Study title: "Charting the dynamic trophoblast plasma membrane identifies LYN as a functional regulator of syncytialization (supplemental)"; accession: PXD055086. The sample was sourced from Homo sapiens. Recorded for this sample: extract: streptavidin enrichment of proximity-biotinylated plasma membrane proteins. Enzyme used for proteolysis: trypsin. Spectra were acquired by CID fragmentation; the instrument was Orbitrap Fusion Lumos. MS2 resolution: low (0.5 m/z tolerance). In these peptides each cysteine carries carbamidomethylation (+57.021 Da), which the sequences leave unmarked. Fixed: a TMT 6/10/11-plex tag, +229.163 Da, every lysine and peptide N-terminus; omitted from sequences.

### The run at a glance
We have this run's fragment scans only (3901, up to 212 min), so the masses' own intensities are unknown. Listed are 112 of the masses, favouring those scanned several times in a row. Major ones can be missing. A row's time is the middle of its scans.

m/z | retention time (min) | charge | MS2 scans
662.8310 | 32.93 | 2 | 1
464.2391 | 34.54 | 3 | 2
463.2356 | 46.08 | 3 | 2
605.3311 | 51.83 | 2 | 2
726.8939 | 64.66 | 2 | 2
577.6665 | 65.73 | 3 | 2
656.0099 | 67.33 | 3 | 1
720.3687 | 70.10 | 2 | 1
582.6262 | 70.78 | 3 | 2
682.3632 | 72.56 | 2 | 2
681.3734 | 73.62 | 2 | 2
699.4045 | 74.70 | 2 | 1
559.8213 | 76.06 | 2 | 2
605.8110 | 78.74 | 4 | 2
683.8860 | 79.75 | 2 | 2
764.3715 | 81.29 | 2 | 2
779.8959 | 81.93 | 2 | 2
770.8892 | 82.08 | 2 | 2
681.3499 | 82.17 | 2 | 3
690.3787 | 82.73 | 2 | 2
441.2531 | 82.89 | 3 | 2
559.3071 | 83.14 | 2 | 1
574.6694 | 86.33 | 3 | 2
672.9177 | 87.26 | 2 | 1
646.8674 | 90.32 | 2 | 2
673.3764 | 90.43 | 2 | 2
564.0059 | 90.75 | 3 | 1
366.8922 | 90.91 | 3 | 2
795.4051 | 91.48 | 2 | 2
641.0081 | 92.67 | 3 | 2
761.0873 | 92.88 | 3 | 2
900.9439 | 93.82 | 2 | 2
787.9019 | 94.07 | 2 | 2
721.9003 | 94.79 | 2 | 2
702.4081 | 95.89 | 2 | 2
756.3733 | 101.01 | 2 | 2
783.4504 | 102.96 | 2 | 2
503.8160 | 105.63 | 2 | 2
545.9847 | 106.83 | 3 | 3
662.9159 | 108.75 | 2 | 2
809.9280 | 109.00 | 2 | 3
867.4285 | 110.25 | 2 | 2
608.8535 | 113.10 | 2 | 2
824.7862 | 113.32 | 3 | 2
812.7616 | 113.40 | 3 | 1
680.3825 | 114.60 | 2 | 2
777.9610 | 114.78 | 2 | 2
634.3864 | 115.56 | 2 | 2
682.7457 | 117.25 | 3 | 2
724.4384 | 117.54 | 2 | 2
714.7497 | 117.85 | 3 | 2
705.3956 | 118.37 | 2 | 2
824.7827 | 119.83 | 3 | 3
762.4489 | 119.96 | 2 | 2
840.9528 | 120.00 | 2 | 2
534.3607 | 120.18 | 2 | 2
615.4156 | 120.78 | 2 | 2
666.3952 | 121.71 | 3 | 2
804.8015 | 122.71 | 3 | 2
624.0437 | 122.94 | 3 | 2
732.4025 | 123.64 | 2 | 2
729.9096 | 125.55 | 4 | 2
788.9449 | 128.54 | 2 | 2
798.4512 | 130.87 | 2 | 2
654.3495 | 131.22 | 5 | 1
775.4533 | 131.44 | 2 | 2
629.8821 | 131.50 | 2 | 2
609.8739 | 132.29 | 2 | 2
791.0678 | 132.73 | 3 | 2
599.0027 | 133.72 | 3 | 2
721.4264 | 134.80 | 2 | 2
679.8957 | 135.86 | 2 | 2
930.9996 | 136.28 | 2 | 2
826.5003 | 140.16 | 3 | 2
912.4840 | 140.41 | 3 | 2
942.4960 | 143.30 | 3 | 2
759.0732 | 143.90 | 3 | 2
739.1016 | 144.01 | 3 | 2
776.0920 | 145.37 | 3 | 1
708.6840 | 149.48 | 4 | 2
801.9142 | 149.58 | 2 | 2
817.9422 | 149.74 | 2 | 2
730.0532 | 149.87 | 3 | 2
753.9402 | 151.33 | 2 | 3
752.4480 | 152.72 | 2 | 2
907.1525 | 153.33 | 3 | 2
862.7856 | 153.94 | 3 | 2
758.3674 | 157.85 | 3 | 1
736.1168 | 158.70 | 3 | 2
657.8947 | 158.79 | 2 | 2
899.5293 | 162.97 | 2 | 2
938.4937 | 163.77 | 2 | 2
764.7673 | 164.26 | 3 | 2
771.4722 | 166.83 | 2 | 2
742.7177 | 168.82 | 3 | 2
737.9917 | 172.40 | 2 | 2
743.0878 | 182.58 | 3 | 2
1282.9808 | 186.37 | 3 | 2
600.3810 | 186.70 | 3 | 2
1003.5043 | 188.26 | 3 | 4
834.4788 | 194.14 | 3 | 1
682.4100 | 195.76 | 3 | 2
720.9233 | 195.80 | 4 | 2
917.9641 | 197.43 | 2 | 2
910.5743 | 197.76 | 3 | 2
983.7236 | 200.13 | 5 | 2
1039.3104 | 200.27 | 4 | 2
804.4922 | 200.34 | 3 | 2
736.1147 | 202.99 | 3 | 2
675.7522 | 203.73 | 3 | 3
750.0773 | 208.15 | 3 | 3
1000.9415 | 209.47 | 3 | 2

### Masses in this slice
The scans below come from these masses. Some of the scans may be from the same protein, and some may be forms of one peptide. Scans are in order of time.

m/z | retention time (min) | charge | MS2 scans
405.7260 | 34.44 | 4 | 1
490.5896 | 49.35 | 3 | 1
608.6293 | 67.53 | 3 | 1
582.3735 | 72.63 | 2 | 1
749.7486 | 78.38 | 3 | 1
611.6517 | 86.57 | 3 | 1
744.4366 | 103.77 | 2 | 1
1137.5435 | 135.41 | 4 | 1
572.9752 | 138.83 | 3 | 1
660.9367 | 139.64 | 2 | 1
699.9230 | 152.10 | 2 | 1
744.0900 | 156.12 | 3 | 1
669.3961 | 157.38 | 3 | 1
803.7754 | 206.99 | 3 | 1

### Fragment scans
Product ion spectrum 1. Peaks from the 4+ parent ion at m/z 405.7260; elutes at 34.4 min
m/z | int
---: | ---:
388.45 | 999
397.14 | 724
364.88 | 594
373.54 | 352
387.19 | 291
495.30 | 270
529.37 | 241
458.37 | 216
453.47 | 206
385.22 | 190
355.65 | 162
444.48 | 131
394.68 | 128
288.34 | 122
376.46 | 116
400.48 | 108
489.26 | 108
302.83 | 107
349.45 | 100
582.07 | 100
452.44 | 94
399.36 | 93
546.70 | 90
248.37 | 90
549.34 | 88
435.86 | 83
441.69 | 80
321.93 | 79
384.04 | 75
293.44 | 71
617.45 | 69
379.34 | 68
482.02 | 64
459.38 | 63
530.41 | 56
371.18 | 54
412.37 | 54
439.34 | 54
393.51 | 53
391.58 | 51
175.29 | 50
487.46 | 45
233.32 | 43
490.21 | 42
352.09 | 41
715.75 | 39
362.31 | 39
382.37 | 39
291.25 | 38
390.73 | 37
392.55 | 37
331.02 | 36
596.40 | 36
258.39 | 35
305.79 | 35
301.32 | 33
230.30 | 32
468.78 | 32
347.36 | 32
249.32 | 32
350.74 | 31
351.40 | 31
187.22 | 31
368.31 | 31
Best hit: HQSVSHGEAAVIR
Certainty: 99%
Protein: Protein sidekick-2 (SDK2, Q58EX2)
Matched peaks:
288.34	y2
387.19	y3
458.37	y4
529.37	y5
495.30	b2
248.37	b2++
453.47	b6++
302.83	b6+++
546.70	b8++
364.88	b8+++
582.07	b9++
388.45	b9+++
349.45	y7-H2O++
444.48	b6-H2O++
459.38	y4 iso1
530.41	y5 iso1

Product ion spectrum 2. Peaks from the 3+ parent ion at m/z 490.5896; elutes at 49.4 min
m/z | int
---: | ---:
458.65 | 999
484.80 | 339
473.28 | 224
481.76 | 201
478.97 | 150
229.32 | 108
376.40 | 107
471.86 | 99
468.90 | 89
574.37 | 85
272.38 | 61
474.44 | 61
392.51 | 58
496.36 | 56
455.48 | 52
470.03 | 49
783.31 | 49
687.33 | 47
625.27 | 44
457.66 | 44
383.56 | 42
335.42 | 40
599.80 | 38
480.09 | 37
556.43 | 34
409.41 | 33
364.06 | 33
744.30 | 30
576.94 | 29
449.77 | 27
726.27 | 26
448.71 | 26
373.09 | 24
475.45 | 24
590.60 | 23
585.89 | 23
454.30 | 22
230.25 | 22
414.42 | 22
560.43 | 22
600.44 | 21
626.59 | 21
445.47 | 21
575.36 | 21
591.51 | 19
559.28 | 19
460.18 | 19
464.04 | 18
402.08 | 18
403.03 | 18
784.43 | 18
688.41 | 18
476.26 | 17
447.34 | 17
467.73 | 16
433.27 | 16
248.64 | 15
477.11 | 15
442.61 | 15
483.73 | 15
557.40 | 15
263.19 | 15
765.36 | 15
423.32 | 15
Best hit: DGATLGTESHPR
Certainty: 99%
Protein: Protein sidekick-2 (SDK2, Q58EX2)
Matched peaks:
496.36	y4
625.27	y5
783.31	y7
448.71	y8++
473.28	b3
574.37	b4
687.33	b5
744.30	b6
599.80	b10++
478.97	b8-H2O++
484.80	precursor-H2O+++
474.44	b3 iso1
575.36	b4 iso1
688.41	b5 iso1
784.43	y7 iso1

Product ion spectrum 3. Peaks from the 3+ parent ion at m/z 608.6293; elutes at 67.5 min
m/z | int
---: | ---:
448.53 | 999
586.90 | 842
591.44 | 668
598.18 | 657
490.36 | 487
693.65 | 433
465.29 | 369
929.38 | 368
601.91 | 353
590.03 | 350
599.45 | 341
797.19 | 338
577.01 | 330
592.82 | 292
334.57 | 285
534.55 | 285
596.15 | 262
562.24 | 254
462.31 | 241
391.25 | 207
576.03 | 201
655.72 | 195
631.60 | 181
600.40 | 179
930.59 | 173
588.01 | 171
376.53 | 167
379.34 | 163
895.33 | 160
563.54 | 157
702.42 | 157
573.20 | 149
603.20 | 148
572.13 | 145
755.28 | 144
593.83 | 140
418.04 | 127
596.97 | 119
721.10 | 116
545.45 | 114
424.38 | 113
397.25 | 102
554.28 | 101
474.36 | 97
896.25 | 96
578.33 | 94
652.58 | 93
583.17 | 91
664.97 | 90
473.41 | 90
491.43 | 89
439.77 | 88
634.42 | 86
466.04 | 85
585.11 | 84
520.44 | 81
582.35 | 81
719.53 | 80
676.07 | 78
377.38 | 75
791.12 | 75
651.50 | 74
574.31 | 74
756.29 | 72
Best hit: GHQDLDPDNEGELR
Certainty: 90%
Protein: Zinc transporter ZIP10 (SLC39A10, Q9ULF5)
Matched peaks:
474.36	y4
603.20	y5
929.38	y8
465.29	y8++
424.38	b2
895.33	b6
448.53	b6++
554.28	b8++
676.07	b10++
896.25	b6 iso1

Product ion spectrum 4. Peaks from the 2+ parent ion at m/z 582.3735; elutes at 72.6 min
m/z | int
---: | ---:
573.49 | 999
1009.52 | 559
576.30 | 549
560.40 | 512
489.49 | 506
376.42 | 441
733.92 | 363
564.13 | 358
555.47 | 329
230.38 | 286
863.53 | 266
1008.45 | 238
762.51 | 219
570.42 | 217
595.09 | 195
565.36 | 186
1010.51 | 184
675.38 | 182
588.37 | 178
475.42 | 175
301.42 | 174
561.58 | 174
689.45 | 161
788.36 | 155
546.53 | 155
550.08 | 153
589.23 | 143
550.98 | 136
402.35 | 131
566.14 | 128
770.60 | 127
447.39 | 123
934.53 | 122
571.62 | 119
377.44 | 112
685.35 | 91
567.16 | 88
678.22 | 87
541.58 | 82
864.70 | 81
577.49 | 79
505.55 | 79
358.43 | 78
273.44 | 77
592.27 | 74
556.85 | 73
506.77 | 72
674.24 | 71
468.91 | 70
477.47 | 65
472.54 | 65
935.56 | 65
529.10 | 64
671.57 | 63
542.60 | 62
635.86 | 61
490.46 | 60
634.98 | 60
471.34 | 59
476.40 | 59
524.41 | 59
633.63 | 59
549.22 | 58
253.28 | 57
Best hit: ATSVTVK
Certainty: 99%
Protein: Protein sidekick-2 (SDK2, Q58EX2)
Matched peaks:
376.42	y1
475.42	y2
576.30	y3
675.38	y4
762.51	y5
863.53	y6
301.42	b1
402.35	b2
489.49	b3
588.37	b4
689.45	b5
788.36	b6
358.43	y1-H2O
471.34	b3-H2O
570.42	b4-H2O
671.57	b5-H2O
770.60	b6-H2O
573.49	precursor-H2O++
377.44	y1 iso1
476.40	y2 iso1
490.46	b3 iso1
577.49	y3 iso1
864.70	y6 iso1

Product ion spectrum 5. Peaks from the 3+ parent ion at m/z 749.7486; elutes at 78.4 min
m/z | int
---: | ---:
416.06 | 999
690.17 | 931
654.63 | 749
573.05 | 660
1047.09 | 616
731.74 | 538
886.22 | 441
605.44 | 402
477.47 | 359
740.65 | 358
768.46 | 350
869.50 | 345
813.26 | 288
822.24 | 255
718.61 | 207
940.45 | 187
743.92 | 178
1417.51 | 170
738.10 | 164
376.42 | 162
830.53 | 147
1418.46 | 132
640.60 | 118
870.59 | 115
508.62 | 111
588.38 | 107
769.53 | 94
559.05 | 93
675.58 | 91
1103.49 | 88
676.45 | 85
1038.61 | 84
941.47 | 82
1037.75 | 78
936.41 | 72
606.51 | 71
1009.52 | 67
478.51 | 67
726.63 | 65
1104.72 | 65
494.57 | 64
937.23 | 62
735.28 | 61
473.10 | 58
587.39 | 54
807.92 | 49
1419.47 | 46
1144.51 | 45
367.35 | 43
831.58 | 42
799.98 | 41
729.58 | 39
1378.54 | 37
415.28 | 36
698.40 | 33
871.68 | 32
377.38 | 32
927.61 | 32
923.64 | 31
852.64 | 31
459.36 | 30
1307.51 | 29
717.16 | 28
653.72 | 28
Best hit: GKADGGAEYATYQTK
Certainty: 99%
Protein: Isoform B of Membrane cofactor protein (CD46, P15529-2) (or a close relative)
Matched peaks:
376.42	y1
477.47	y2
605.44	y3
768.46	y4
869.50	y5
940.45	y6
1103.49	y7
1417.51	y11
830.53	b4
416.06	b4++
473.10	b6++
508.62	b7++
1144.51	b8
573.05	b8++
690.17	b10++
740.65	b11++
822.24	b12++
886.22	b13++
936.41	b14++
459.36	y2-H2O
587.39	y3-H2O
588.38	y3-NH3
698.40	b3-NH3
654.63	b9++ or y14+++
743.92	precursor-H2O+++
377.38	y1 iso1
478.51	y2 iso1
606.51	y3 iso1
769.53	y4 iso1
831.58	b4 iso1
870.59	y5 iso1
941.47	y6 iso1
1418.46	y11 iso1

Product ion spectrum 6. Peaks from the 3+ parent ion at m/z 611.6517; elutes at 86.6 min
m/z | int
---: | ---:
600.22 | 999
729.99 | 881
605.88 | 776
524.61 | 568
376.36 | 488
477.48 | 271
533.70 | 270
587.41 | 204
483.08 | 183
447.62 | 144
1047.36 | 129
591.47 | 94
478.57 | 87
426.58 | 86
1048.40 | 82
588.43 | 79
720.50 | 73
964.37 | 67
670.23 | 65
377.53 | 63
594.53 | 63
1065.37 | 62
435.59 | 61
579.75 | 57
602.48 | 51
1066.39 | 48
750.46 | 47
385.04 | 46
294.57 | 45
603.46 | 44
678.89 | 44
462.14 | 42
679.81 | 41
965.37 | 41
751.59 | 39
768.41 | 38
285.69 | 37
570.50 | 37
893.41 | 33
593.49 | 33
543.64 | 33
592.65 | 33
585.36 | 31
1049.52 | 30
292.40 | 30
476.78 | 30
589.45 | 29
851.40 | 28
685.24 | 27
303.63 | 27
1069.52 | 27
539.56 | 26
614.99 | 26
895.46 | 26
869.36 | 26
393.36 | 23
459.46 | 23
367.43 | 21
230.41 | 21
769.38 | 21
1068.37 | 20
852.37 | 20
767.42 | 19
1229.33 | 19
Relative to scan 5, the neutral mass is about 414.29 Da lighter. Recurring here: that scan's y1, y2, y4 and y5. Shifted by that mass, divided by the ion's charge: scan 5's b10++ to 483.08 (b8++ here), b11++ to 533.70 (b9++ here), b12++ to 614.99 (b10++ here), b13++ to 678.89 (b11++ here).
Best hit: ADGGAEYATYQTK
Certainty: 99%
Protein: Isoform B of Membrane cofactor protein (CD46, P15529-2) (or a close relative)
Matched peaks:
376.36	y1
477.48	y2
768.41	y4
869.36	y5
893.41	b7
447.62	b7++
964.37	b8
483.08	b8++
1065.37	b9
533.70	b9++
614.99	b10++
678.89	b11++
587.41	y3-H2O
750.46	y4-H2O
851.40	y5-H2O
1047.36	b9-H2O
524.61	b9-H2O++
377.53	y1 iso1
478.57	y2 iso1
769.38	y4 iso1
852.37	y5-H2O iso1
965.37	b8 iso1
1048.40	b9-H2O iso1
1066.39	b9 iso1

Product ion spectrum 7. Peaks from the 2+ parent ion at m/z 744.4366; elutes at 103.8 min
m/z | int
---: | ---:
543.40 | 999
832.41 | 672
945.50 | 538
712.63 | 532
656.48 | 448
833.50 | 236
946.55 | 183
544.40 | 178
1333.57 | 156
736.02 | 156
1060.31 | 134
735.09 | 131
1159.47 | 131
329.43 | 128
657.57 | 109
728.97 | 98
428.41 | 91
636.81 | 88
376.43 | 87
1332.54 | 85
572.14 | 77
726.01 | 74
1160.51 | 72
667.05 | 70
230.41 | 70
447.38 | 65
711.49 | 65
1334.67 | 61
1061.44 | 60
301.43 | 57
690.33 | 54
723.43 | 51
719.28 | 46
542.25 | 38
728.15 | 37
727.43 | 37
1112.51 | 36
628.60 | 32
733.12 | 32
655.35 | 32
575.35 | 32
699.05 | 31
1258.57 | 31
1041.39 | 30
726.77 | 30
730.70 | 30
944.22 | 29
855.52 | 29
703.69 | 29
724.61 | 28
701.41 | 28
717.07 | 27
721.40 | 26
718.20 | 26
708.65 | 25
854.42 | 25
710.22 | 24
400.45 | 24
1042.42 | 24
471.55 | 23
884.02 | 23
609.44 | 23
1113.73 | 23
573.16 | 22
Best hit: VVDIPCQAK
Certainty: 99%
Protein: Protein sidekick-2 (SDK2, Q58EX2)
Matched peaks:
376.43	y1
447.38	y2
575.35	y3
832.41	y5
945.50	y6
1060.31	y7
1159.47	y8
329.43	b1
428.41	b2
543.40	b3
656.48	b4
1041.39	b7
1112.51	b8
301.43	a1
400.45	a2
544.40	b3 iso1
657.57	b4 iso1
833.50	y5 iso1
946.55	y6 iso1
1061.44	y7 iso1
1160.51	y8 iso1

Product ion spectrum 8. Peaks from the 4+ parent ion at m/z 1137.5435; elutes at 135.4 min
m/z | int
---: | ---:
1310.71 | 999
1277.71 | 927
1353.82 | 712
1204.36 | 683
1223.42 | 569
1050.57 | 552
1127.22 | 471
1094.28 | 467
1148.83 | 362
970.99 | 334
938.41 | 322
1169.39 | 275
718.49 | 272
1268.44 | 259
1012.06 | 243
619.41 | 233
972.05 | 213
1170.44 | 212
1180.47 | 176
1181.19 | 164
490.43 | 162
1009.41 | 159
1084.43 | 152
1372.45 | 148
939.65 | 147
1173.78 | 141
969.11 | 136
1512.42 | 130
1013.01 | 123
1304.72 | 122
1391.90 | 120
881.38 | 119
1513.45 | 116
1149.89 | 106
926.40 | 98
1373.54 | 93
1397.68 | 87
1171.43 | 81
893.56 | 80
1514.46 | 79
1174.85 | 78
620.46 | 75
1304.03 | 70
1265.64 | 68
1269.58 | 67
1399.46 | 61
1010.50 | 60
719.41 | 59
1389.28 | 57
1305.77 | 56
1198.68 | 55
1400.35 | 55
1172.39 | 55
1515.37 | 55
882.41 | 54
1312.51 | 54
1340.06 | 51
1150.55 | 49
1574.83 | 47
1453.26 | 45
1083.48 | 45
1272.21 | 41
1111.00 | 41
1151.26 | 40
Best hit: ETCNCLYNIDAKPEEPHFVQEDMVCAGYVEGGK
Certainty: 99%
Protein: Prostasin (PRSS8, Q16651)
Matched peaks:
490.43	y3
619.41	y4
718.49	y5
881.38	y6
938.41	y7
1169.39	y9
1268.44	y10
1399.46	y11
1181.19	y27+++
1397.68	b9
1512.42	b10
970.99	b12++
1084.43	b14++
1148.83	b15++
1265.64	b17++
926.40	b19+++
969.11	b20+++
1012.06	b21+++
1574.83	b22++
1180.47	b25+++
1372.45	b31+++
1009.41	y8 or y16++
1050.57	b22+++ or y24+++
620.46	y4 iso1
719.41	y5 iso1
882.41	y6 iso1
1269.58	y10 iso1
1400.35	y11 iso1
1513.45	b10 iso1

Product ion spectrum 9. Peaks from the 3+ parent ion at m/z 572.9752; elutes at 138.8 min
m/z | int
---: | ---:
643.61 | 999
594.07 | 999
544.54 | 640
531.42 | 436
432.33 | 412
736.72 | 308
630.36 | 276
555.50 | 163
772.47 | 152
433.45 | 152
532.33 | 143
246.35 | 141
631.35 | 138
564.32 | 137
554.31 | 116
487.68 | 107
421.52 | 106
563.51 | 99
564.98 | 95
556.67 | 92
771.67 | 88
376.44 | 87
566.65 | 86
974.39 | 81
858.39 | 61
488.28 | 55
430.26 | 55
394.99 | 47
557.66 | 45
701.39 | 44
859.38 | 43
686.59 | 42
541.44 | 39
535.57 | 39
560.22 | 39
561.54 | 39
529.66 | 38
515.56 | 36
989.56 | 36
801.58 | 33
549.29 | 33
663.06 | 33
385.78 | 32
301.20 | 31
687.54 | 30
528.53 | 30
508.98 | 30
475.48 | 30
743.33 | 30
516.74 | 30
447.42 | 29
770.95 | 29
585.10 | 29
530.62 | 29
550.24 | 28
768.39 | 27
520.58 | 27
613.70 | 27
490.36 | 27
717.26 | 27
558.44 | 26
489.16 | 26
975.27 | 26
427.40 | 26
Best hit: GVDEASADLVVWAR
Certainty: 99%
Protein: Protein sidekick-2 (SDK2, Q58EX2)
Matched peaks:
246.35	y2
432.33	y3
531.42	y4
858.39	y7
508.98	y9++
701.39	b5
974.39	b8
487.68	b8++
594.07	b10++
643.61	b11++
736.72	b12++
544.54	y10++ or b9++
630.36	y5 or b4
433.45	y3 iso1
532.33	y4 iso1
975.27	b8 iso1

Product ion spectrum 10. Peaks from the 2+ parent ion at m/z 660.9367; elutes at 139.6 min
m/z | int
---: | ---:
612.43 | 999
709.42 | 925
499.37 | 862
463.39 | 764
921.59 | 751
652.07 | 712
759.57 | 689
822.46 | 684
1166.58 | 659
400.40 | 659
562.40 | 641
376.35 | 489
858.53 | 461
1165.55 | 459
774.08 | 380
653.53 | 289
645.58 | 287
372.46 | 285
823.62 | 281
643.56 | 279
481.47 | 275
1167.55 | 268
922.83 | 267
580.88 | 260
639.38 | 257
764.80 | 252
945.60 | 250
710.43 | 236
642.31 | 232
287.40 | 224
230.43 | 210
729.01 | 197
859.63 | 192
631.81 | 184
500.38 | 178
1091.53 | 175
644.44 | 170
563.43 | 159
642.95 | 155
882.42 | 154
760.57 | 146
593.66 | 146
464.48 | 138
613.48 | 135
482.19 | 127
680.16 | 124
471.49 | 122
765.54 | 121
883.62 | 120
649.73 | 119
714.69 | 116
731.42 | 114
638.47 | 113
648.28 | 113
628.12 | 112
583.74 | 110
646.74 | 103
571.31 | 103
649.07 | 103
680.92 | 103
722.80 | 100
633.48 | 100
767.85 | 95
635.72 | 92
Best hit: GIVLFVSK
Certainty: 99%
Protein: Oncostatin-M-specific receptor subunit beta (OSMR, Q99650)
Matched peaks:
376.35	y1
463.39	y2
562.40	y3
709.42	y4
822.46	y5
921.59	y6
400.40	b2
499.37	b3
612.43	b4
759.57	b5
858.53	b6
945.60	b7
652.07	precursor-H2O++
464.48	y2 iso1
500.38	b3 iso1
563.43	y3 iso1
613.48	b4 iso1
710.43	y4 iso1
760.57	b5 iso1
823.62	y5 iso1
859.63	b6 iso1

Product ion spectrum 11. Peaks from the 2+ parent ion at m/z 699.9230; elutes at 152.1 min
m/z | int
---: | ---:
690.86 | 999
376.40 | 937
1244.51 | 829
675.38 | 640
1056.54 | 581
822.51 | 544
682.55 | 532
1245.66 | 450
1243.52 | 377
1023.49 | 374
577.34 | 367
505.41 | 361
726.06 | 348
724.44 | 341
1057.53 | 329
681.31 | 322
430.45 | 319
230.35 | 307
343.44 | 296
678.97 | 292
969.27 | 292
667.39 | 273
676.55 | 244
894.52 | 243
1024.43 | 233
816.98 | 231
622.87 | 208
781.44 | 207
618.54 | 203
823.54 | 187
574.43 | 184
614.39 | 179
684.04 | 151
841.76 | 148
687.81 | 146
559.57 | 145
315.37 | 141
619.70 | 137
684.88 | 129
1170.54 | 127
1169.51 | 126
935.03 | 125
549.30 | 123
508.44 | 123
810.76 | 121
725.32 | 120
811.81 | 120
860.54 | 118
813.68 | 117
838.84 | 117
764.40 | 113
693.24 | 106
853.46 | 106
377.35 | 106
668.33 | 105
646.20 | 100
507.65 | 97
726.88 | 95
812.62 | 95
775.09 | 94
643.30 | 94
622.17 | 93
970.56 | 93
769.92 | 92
Best hit: LSFFGLEK
Certainty: 99%
Protein: Zinc transporter ZIP10 (SLC39A10, Q9ULF5)
Matched peaks:
376.40	y1
505.41	y2
618.54	y3
675.38	y4
822.51	y5
1056.54	y7
343.44	b1
430.45	b2
577.34	b3
724.44	b4
781.44	b5
894.52	b6
1023.49	b7
315.37	a1
549.30	a3
690.86	precursor-H2O++
377.35	y1 iso1
676.55	y4 iso1
725.32	b4 iso1
823.54	y5 iso1
1024.43	b7 iso1
1057.53	y7 iso1

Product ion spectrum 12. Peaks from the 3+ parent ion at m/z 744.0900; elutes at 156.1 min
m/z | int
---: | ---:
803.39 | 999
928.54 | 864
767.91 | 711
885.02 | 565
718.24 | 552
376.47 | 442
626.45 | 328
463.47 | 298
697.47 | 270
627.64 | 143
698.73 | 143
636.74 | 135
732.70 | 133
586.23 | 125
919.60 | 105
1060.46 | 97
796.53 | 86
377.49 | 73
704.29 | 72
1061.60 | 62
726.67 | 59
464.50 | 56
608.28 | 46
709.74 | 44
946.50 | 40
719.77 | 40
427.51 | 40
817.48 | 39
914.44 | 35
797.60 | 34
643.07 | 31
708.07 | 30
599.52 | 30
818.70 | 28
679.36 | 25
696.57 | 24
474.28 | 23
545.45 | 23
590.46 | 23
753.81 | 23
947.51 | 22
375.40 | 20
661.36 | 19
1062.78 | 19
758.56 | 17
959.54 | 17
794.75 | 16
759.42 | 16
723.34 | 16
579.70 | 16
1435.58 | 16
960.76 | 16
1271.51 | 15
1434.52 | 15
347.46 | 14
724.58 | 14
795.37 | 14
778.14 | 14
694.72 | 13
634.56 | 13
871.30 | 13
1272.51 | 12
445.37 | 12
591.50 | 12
Best hit: LVYLVENPGGYVAYSK
Certainty: 99%
Protein: Transferrin receptor protein 1 (TFRC, P02786)
Matched peaks:
376.47	y1
463.47	y2
626.45	y3
697.47	y4
796.53	y5
586.23	y9++
643.07	y10++
817.48	b5
946.50	b6
1060.46	b7
636.74	b10++
718.24	b11++
767.91	b12++
803.39	b13++
679.36	y4-H2O
698.73	y11-H2O++ or y11-NH3++
377.49	y1 iso1
464.50	y2 iso1
627.64	y3 iso1
797.60	y5 iso1
947.51	b6 iso1
1061.60	b7 iso1

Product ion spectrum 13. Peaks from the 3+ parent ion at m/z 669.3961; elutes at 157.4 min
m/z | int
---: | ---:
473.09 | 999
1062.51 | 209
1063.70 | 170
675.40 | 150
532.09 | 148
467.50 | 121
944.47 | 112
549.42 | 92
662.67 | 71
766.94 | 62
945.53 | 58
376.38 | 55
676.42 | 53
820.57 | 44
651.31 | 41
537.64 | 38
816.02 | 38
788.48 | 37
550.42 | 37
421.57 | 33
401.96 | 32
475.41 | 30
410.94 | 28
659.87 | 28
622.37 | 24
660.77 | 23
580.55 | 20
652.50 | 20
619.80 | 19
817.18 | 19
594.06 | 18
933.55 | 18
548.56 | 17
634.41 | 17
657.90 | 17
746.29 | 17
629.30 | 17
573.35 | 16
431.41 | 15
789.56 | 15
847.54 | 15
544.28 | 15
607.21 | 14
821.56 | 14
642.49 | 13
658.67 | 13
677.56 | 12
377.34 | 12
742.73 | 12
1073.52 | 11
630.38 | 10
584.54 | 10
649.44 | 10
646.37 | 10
Best hit: GAYLSVLEPPQFVK
Certainty: 99%
Protein: Protein sidekick-2 (SDK2, Q58EX2)
Matched peaks:
376.38	y1
475.41	y2
622.37	y3
944.47	y6
473.09	y6++
537.64	y7++
820.57	b6
467.50	b7++
1062.51	b8
532.09	b8++
580.55	b9++
377.34	y1 iso1
821.56	b6 iso1
945.53	y6 iso1
1063.70	b8 iso1

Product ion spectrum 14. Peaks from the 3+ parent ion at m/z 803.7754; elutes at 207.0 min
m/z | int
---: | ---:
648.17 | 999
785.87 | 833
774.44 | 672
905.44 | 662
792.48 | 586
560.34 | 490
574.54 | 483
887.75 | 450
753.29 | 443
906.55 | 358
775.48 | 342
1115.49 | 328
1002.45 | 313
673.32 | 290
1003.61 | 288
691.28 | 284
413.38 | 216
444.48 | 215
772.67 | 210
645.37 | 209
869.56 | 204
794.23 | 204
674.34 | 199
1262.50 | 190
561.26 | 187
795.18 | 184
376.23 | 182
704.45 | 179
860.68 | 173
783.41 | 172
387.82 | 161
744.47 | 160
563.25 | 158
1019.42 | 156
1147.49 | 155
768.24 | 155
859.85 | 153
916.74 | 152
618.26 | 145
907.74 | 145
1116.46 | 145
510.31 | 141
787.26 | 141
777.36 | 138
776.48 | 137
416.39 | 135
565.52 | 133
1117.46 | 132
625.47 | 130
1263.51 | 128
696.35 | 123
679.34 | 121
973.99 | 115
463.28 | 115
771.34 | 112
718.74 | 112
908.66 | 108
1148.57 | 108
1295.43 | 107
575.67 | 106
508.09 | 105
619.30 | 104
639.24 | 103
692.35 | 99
Best hit: SVFQTINQFLDLTLFTHR
Certainty: 99%
Protein: Monocarboxylate transporter 1 (SLC16A1, P53985)
Matched peaks:
560.34	y4
673.32	y5
774.44	y6
887.75	y7
1002.45	y8
1115.49	y9
1262.50	y10
753.29	y12++
416.39	b2
563.25	b3
691.28	b4
792.48	b5
905.44	b6
1019.42	b7
1147.49	b8
648.17	b9++
704.45	b10++
859.85	y14++ or b13-H2O++
561.26	y4 iso1
692.35	b4 iso1
775.48	y6 iso1
906.55	b6 iso1
1116.46	y9 iso1
1148.57	b8 iso1
1263.51	y10 iso1

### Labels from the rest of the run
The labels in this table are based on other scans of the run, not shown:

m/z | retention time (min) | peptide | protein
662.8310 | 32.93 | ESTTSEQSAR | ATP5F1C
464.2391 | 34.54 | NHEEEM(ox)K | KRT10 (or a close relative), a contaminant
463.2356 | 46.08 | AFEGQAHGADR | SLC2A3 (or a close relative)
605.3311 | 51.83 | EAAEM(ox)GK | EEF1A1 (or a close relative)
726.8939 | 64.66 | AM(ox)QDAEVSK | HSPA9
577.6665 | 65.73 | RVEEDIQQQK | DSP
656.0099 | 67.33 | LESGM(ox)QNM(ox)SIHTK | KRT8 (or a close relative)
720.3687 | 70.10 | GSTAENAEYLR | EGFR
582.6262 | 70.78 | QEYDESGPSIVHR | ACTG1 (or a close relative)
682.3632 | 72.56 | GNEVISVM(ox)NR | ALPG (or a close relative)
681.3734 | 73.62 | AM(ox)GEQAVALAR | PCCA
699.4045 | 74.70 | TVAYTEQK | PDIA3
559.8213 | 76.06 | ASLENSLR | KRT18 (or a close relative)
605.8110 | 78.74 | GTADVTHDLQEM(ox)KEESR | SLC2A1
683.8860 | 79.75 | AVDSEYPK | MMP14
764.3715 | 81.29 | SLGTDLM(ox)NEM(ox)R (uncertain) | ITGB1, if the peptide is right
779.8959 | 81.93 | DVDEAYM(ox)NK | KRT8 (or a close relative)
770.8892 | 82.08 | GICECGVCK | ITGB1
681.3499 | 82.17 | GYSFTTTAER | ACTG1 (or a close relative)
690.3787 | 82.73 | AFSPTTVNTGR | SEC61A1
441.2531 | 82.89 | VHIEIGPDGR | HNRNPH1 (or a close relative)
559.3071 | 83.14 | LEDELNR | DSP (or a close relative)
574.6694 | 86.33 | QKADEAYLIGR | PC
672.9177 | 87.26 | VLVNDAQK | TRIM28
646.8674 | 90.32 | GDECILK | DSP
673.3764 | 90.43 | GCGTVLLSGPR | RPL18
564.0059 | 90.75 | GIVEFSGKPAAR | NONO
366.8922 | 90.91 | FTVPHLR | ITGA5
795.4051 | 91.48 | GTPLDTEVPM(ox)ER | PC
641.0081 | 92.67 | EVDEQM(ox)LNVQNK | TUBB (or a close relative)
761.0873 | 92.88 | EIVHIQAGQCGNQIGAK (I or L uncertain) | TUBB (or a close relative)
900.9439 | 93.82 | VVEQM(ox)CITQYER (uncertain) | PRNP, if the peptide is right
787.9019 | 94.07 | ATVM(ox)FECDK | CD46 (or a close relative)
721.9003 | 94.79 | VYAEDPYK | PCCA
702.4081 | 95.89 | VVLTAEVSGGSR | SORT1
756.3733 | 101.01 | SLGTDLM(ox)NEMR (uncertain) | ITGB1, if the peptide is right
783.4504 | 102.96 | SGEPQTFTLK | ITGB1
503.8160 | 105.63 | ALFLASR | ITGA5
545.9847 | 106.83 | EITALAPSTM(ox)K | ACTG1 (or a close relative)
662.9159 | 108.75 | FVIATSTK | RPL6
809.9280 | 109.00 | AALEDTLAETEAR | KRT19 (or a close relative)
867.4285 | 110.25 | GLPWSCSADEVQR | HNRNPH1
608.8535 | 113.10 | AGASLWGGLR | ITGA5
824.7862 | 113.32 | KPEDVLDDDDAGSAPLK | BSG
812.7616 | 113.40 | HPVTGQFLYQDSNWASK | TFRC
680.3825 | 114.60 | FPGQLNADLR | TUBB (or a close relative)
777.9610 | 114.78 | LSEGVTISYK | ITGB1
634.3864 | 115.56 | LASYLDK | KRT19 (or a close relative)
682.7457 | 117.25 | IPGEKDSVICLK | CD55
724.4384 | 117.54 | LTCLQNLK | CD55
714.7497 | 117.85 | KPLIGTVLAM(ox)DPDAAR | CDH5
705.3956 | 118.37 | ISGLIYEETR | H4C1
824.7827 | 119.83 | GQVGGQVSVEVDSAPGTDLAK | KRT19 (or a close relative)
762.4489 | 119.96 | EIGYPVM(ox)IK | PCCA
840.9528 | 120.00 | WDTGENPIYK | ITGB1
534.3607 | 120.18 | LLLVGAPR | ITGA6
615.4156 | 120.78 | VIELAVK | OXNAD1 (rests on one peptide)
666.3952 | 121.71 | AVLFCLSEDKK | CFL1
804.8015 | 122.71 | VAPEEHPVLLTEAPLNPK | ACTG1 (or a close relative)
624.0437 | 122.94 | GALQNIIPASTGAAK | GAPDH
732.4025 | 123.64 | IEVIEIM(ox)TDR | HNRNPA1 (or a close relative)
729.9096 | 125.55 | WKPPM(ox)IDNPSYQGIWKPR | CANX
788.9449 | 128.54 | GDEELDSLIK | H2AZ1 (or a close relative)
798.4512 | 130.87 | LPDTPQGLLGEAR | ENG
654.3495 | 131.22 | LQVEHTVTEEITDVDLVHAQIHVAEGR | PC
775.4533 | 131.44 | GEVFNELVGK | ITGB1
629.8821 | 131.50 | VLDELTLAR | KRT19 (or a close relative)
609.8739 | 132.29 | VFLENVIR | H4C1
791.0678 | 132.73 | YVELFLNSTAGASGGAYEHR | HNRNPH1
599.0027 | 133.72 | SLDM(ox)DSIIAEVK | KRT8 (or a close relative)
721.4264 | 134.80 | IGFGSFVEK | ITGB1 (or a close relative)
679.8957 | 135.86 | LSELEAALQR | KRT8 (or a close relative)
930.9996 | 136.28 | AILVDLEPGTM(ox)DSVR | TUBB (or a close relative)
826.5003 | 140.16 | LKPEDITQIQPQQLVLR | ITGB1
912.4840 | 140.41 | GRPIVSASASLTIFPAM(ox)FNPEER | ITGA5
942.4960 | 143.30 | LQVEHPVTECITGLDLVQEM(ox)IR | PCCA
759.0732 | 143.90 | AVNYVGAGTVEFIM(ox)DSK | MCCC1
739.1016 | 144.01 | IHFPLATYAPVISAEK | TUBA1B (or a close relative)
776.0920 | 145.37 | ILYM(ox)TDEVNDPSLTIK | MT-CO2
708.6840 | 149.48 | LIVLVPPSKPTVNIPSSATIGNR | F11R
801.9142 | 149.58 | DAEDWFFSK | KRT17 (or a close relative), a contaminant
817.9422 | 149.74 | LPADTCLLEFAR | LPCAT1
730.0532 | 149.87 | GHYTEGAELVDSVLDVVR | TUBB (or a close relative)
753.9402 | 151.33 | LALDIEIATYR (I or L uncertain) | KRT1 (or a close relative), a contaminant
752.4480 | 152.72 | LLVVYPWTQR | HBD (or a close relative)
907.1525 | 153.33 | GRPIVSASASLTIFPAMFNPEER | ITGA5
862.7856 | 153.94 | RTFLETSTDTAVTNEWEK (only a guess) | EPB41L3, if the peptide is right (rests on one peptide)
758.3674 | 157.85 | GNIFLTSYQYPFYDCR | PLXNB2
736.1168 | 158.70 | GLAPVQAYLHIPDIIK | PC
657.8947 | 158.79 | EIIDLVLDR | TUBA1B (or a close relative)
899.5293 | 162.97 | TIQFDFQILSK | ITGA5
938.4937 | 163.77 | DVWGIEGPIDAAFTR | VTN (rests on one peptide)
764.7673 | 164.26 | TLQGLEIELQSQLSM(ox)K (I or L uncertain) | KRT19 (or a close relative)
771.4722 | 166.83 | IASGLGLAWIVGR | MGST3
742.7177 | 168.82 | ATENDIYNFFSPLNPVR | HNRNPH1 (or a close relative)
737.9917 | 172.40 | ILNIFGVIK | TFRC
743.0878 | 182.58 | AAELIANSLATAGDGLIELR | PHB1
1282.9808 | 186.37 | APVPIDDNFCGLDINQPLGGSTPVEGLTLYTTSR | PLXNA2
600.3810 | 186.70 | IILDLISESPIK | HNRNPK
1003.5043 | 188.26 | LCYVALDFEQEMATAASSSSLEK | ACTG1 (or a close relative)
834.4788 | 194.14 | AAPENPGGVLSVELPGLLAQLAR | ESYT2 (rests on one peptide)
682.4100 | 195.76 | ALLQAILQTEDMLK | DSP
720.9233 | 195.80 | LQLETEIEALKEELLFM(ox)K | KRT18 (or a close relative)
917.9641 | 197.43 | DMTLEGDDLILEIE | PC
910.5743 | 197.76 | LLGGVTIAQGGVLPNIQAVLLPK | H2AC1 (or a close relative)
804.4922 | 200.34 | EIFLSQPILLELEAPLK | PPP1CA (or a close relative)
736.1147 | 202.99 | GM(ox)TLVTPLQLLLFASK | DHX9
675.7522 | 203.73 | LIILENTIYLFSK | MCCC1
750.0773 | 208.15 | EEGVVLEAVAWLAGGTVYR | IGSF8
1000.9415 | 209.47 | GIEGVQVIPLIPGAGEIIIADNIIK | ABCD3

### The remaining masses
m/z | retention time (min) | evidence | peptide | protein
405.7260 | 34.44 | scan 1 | HQSVSHGEAAVIR | SDK2
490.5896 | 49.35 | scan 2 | DGATLGTESHPR | SDK2
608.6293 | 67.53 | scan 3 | GHQDLDPDNEGELR | SLC39A10
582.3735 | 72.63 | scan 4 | ATSVTVK | SDK2
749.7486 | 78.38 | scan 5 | GKADGGAEYATYQTK | CD46 (or a close relative)
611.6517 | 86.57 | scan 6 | ADGGAEYATYQTK | CD46 (or a close relative)
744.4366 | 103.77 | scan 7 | VVDIPCQAK | SDK2
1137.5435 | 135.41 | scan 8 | ETCNCLYNIDAKPEEPHFVQEDMVCAGYVEGGK | PRSS8
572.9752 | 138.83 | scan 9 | GVDEASADLVVWAR | SDK2
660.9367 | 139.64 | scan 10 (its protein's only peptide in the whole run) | GIVLFVSK | OSMR (rests on one peptide)
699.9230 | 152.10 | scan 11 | LSFFGLEK | SLC39A10
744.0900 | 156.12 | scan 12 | LVYLVENPGGYVAYSK | TFRC
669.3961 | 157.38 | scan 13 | GAYLSVLEPPQFVK | SDK2
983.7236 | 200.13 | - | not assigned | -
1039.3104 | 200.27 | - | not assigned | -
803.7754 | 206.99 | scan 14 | SVFQTINQFLDLTLFTHR | SLC16A1

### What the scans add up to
- Scans 1, 2, 4, 7, 9 and 13: 6 peptides of Protein sidekick-2 (SDK2, Q58EX2). These scans cover residues 121-133, 299-312, 325-333, 482-495, 534-545 and 647-653 of its 2172 residues.
- Scans 3 and 11: 2 peptides of Zinc transporter ZIP10 (SLC39A10, Q9ULF5). These scans cover residues 77-84 and 293-306 of its 831 residues.
- Scans 5 and 6: 2 peptides of Isoform B of Membrane cofactor protein (CD46, P15529-2). These scans cover residues 376-390 of its 399 residues. Each could also come from a close relative.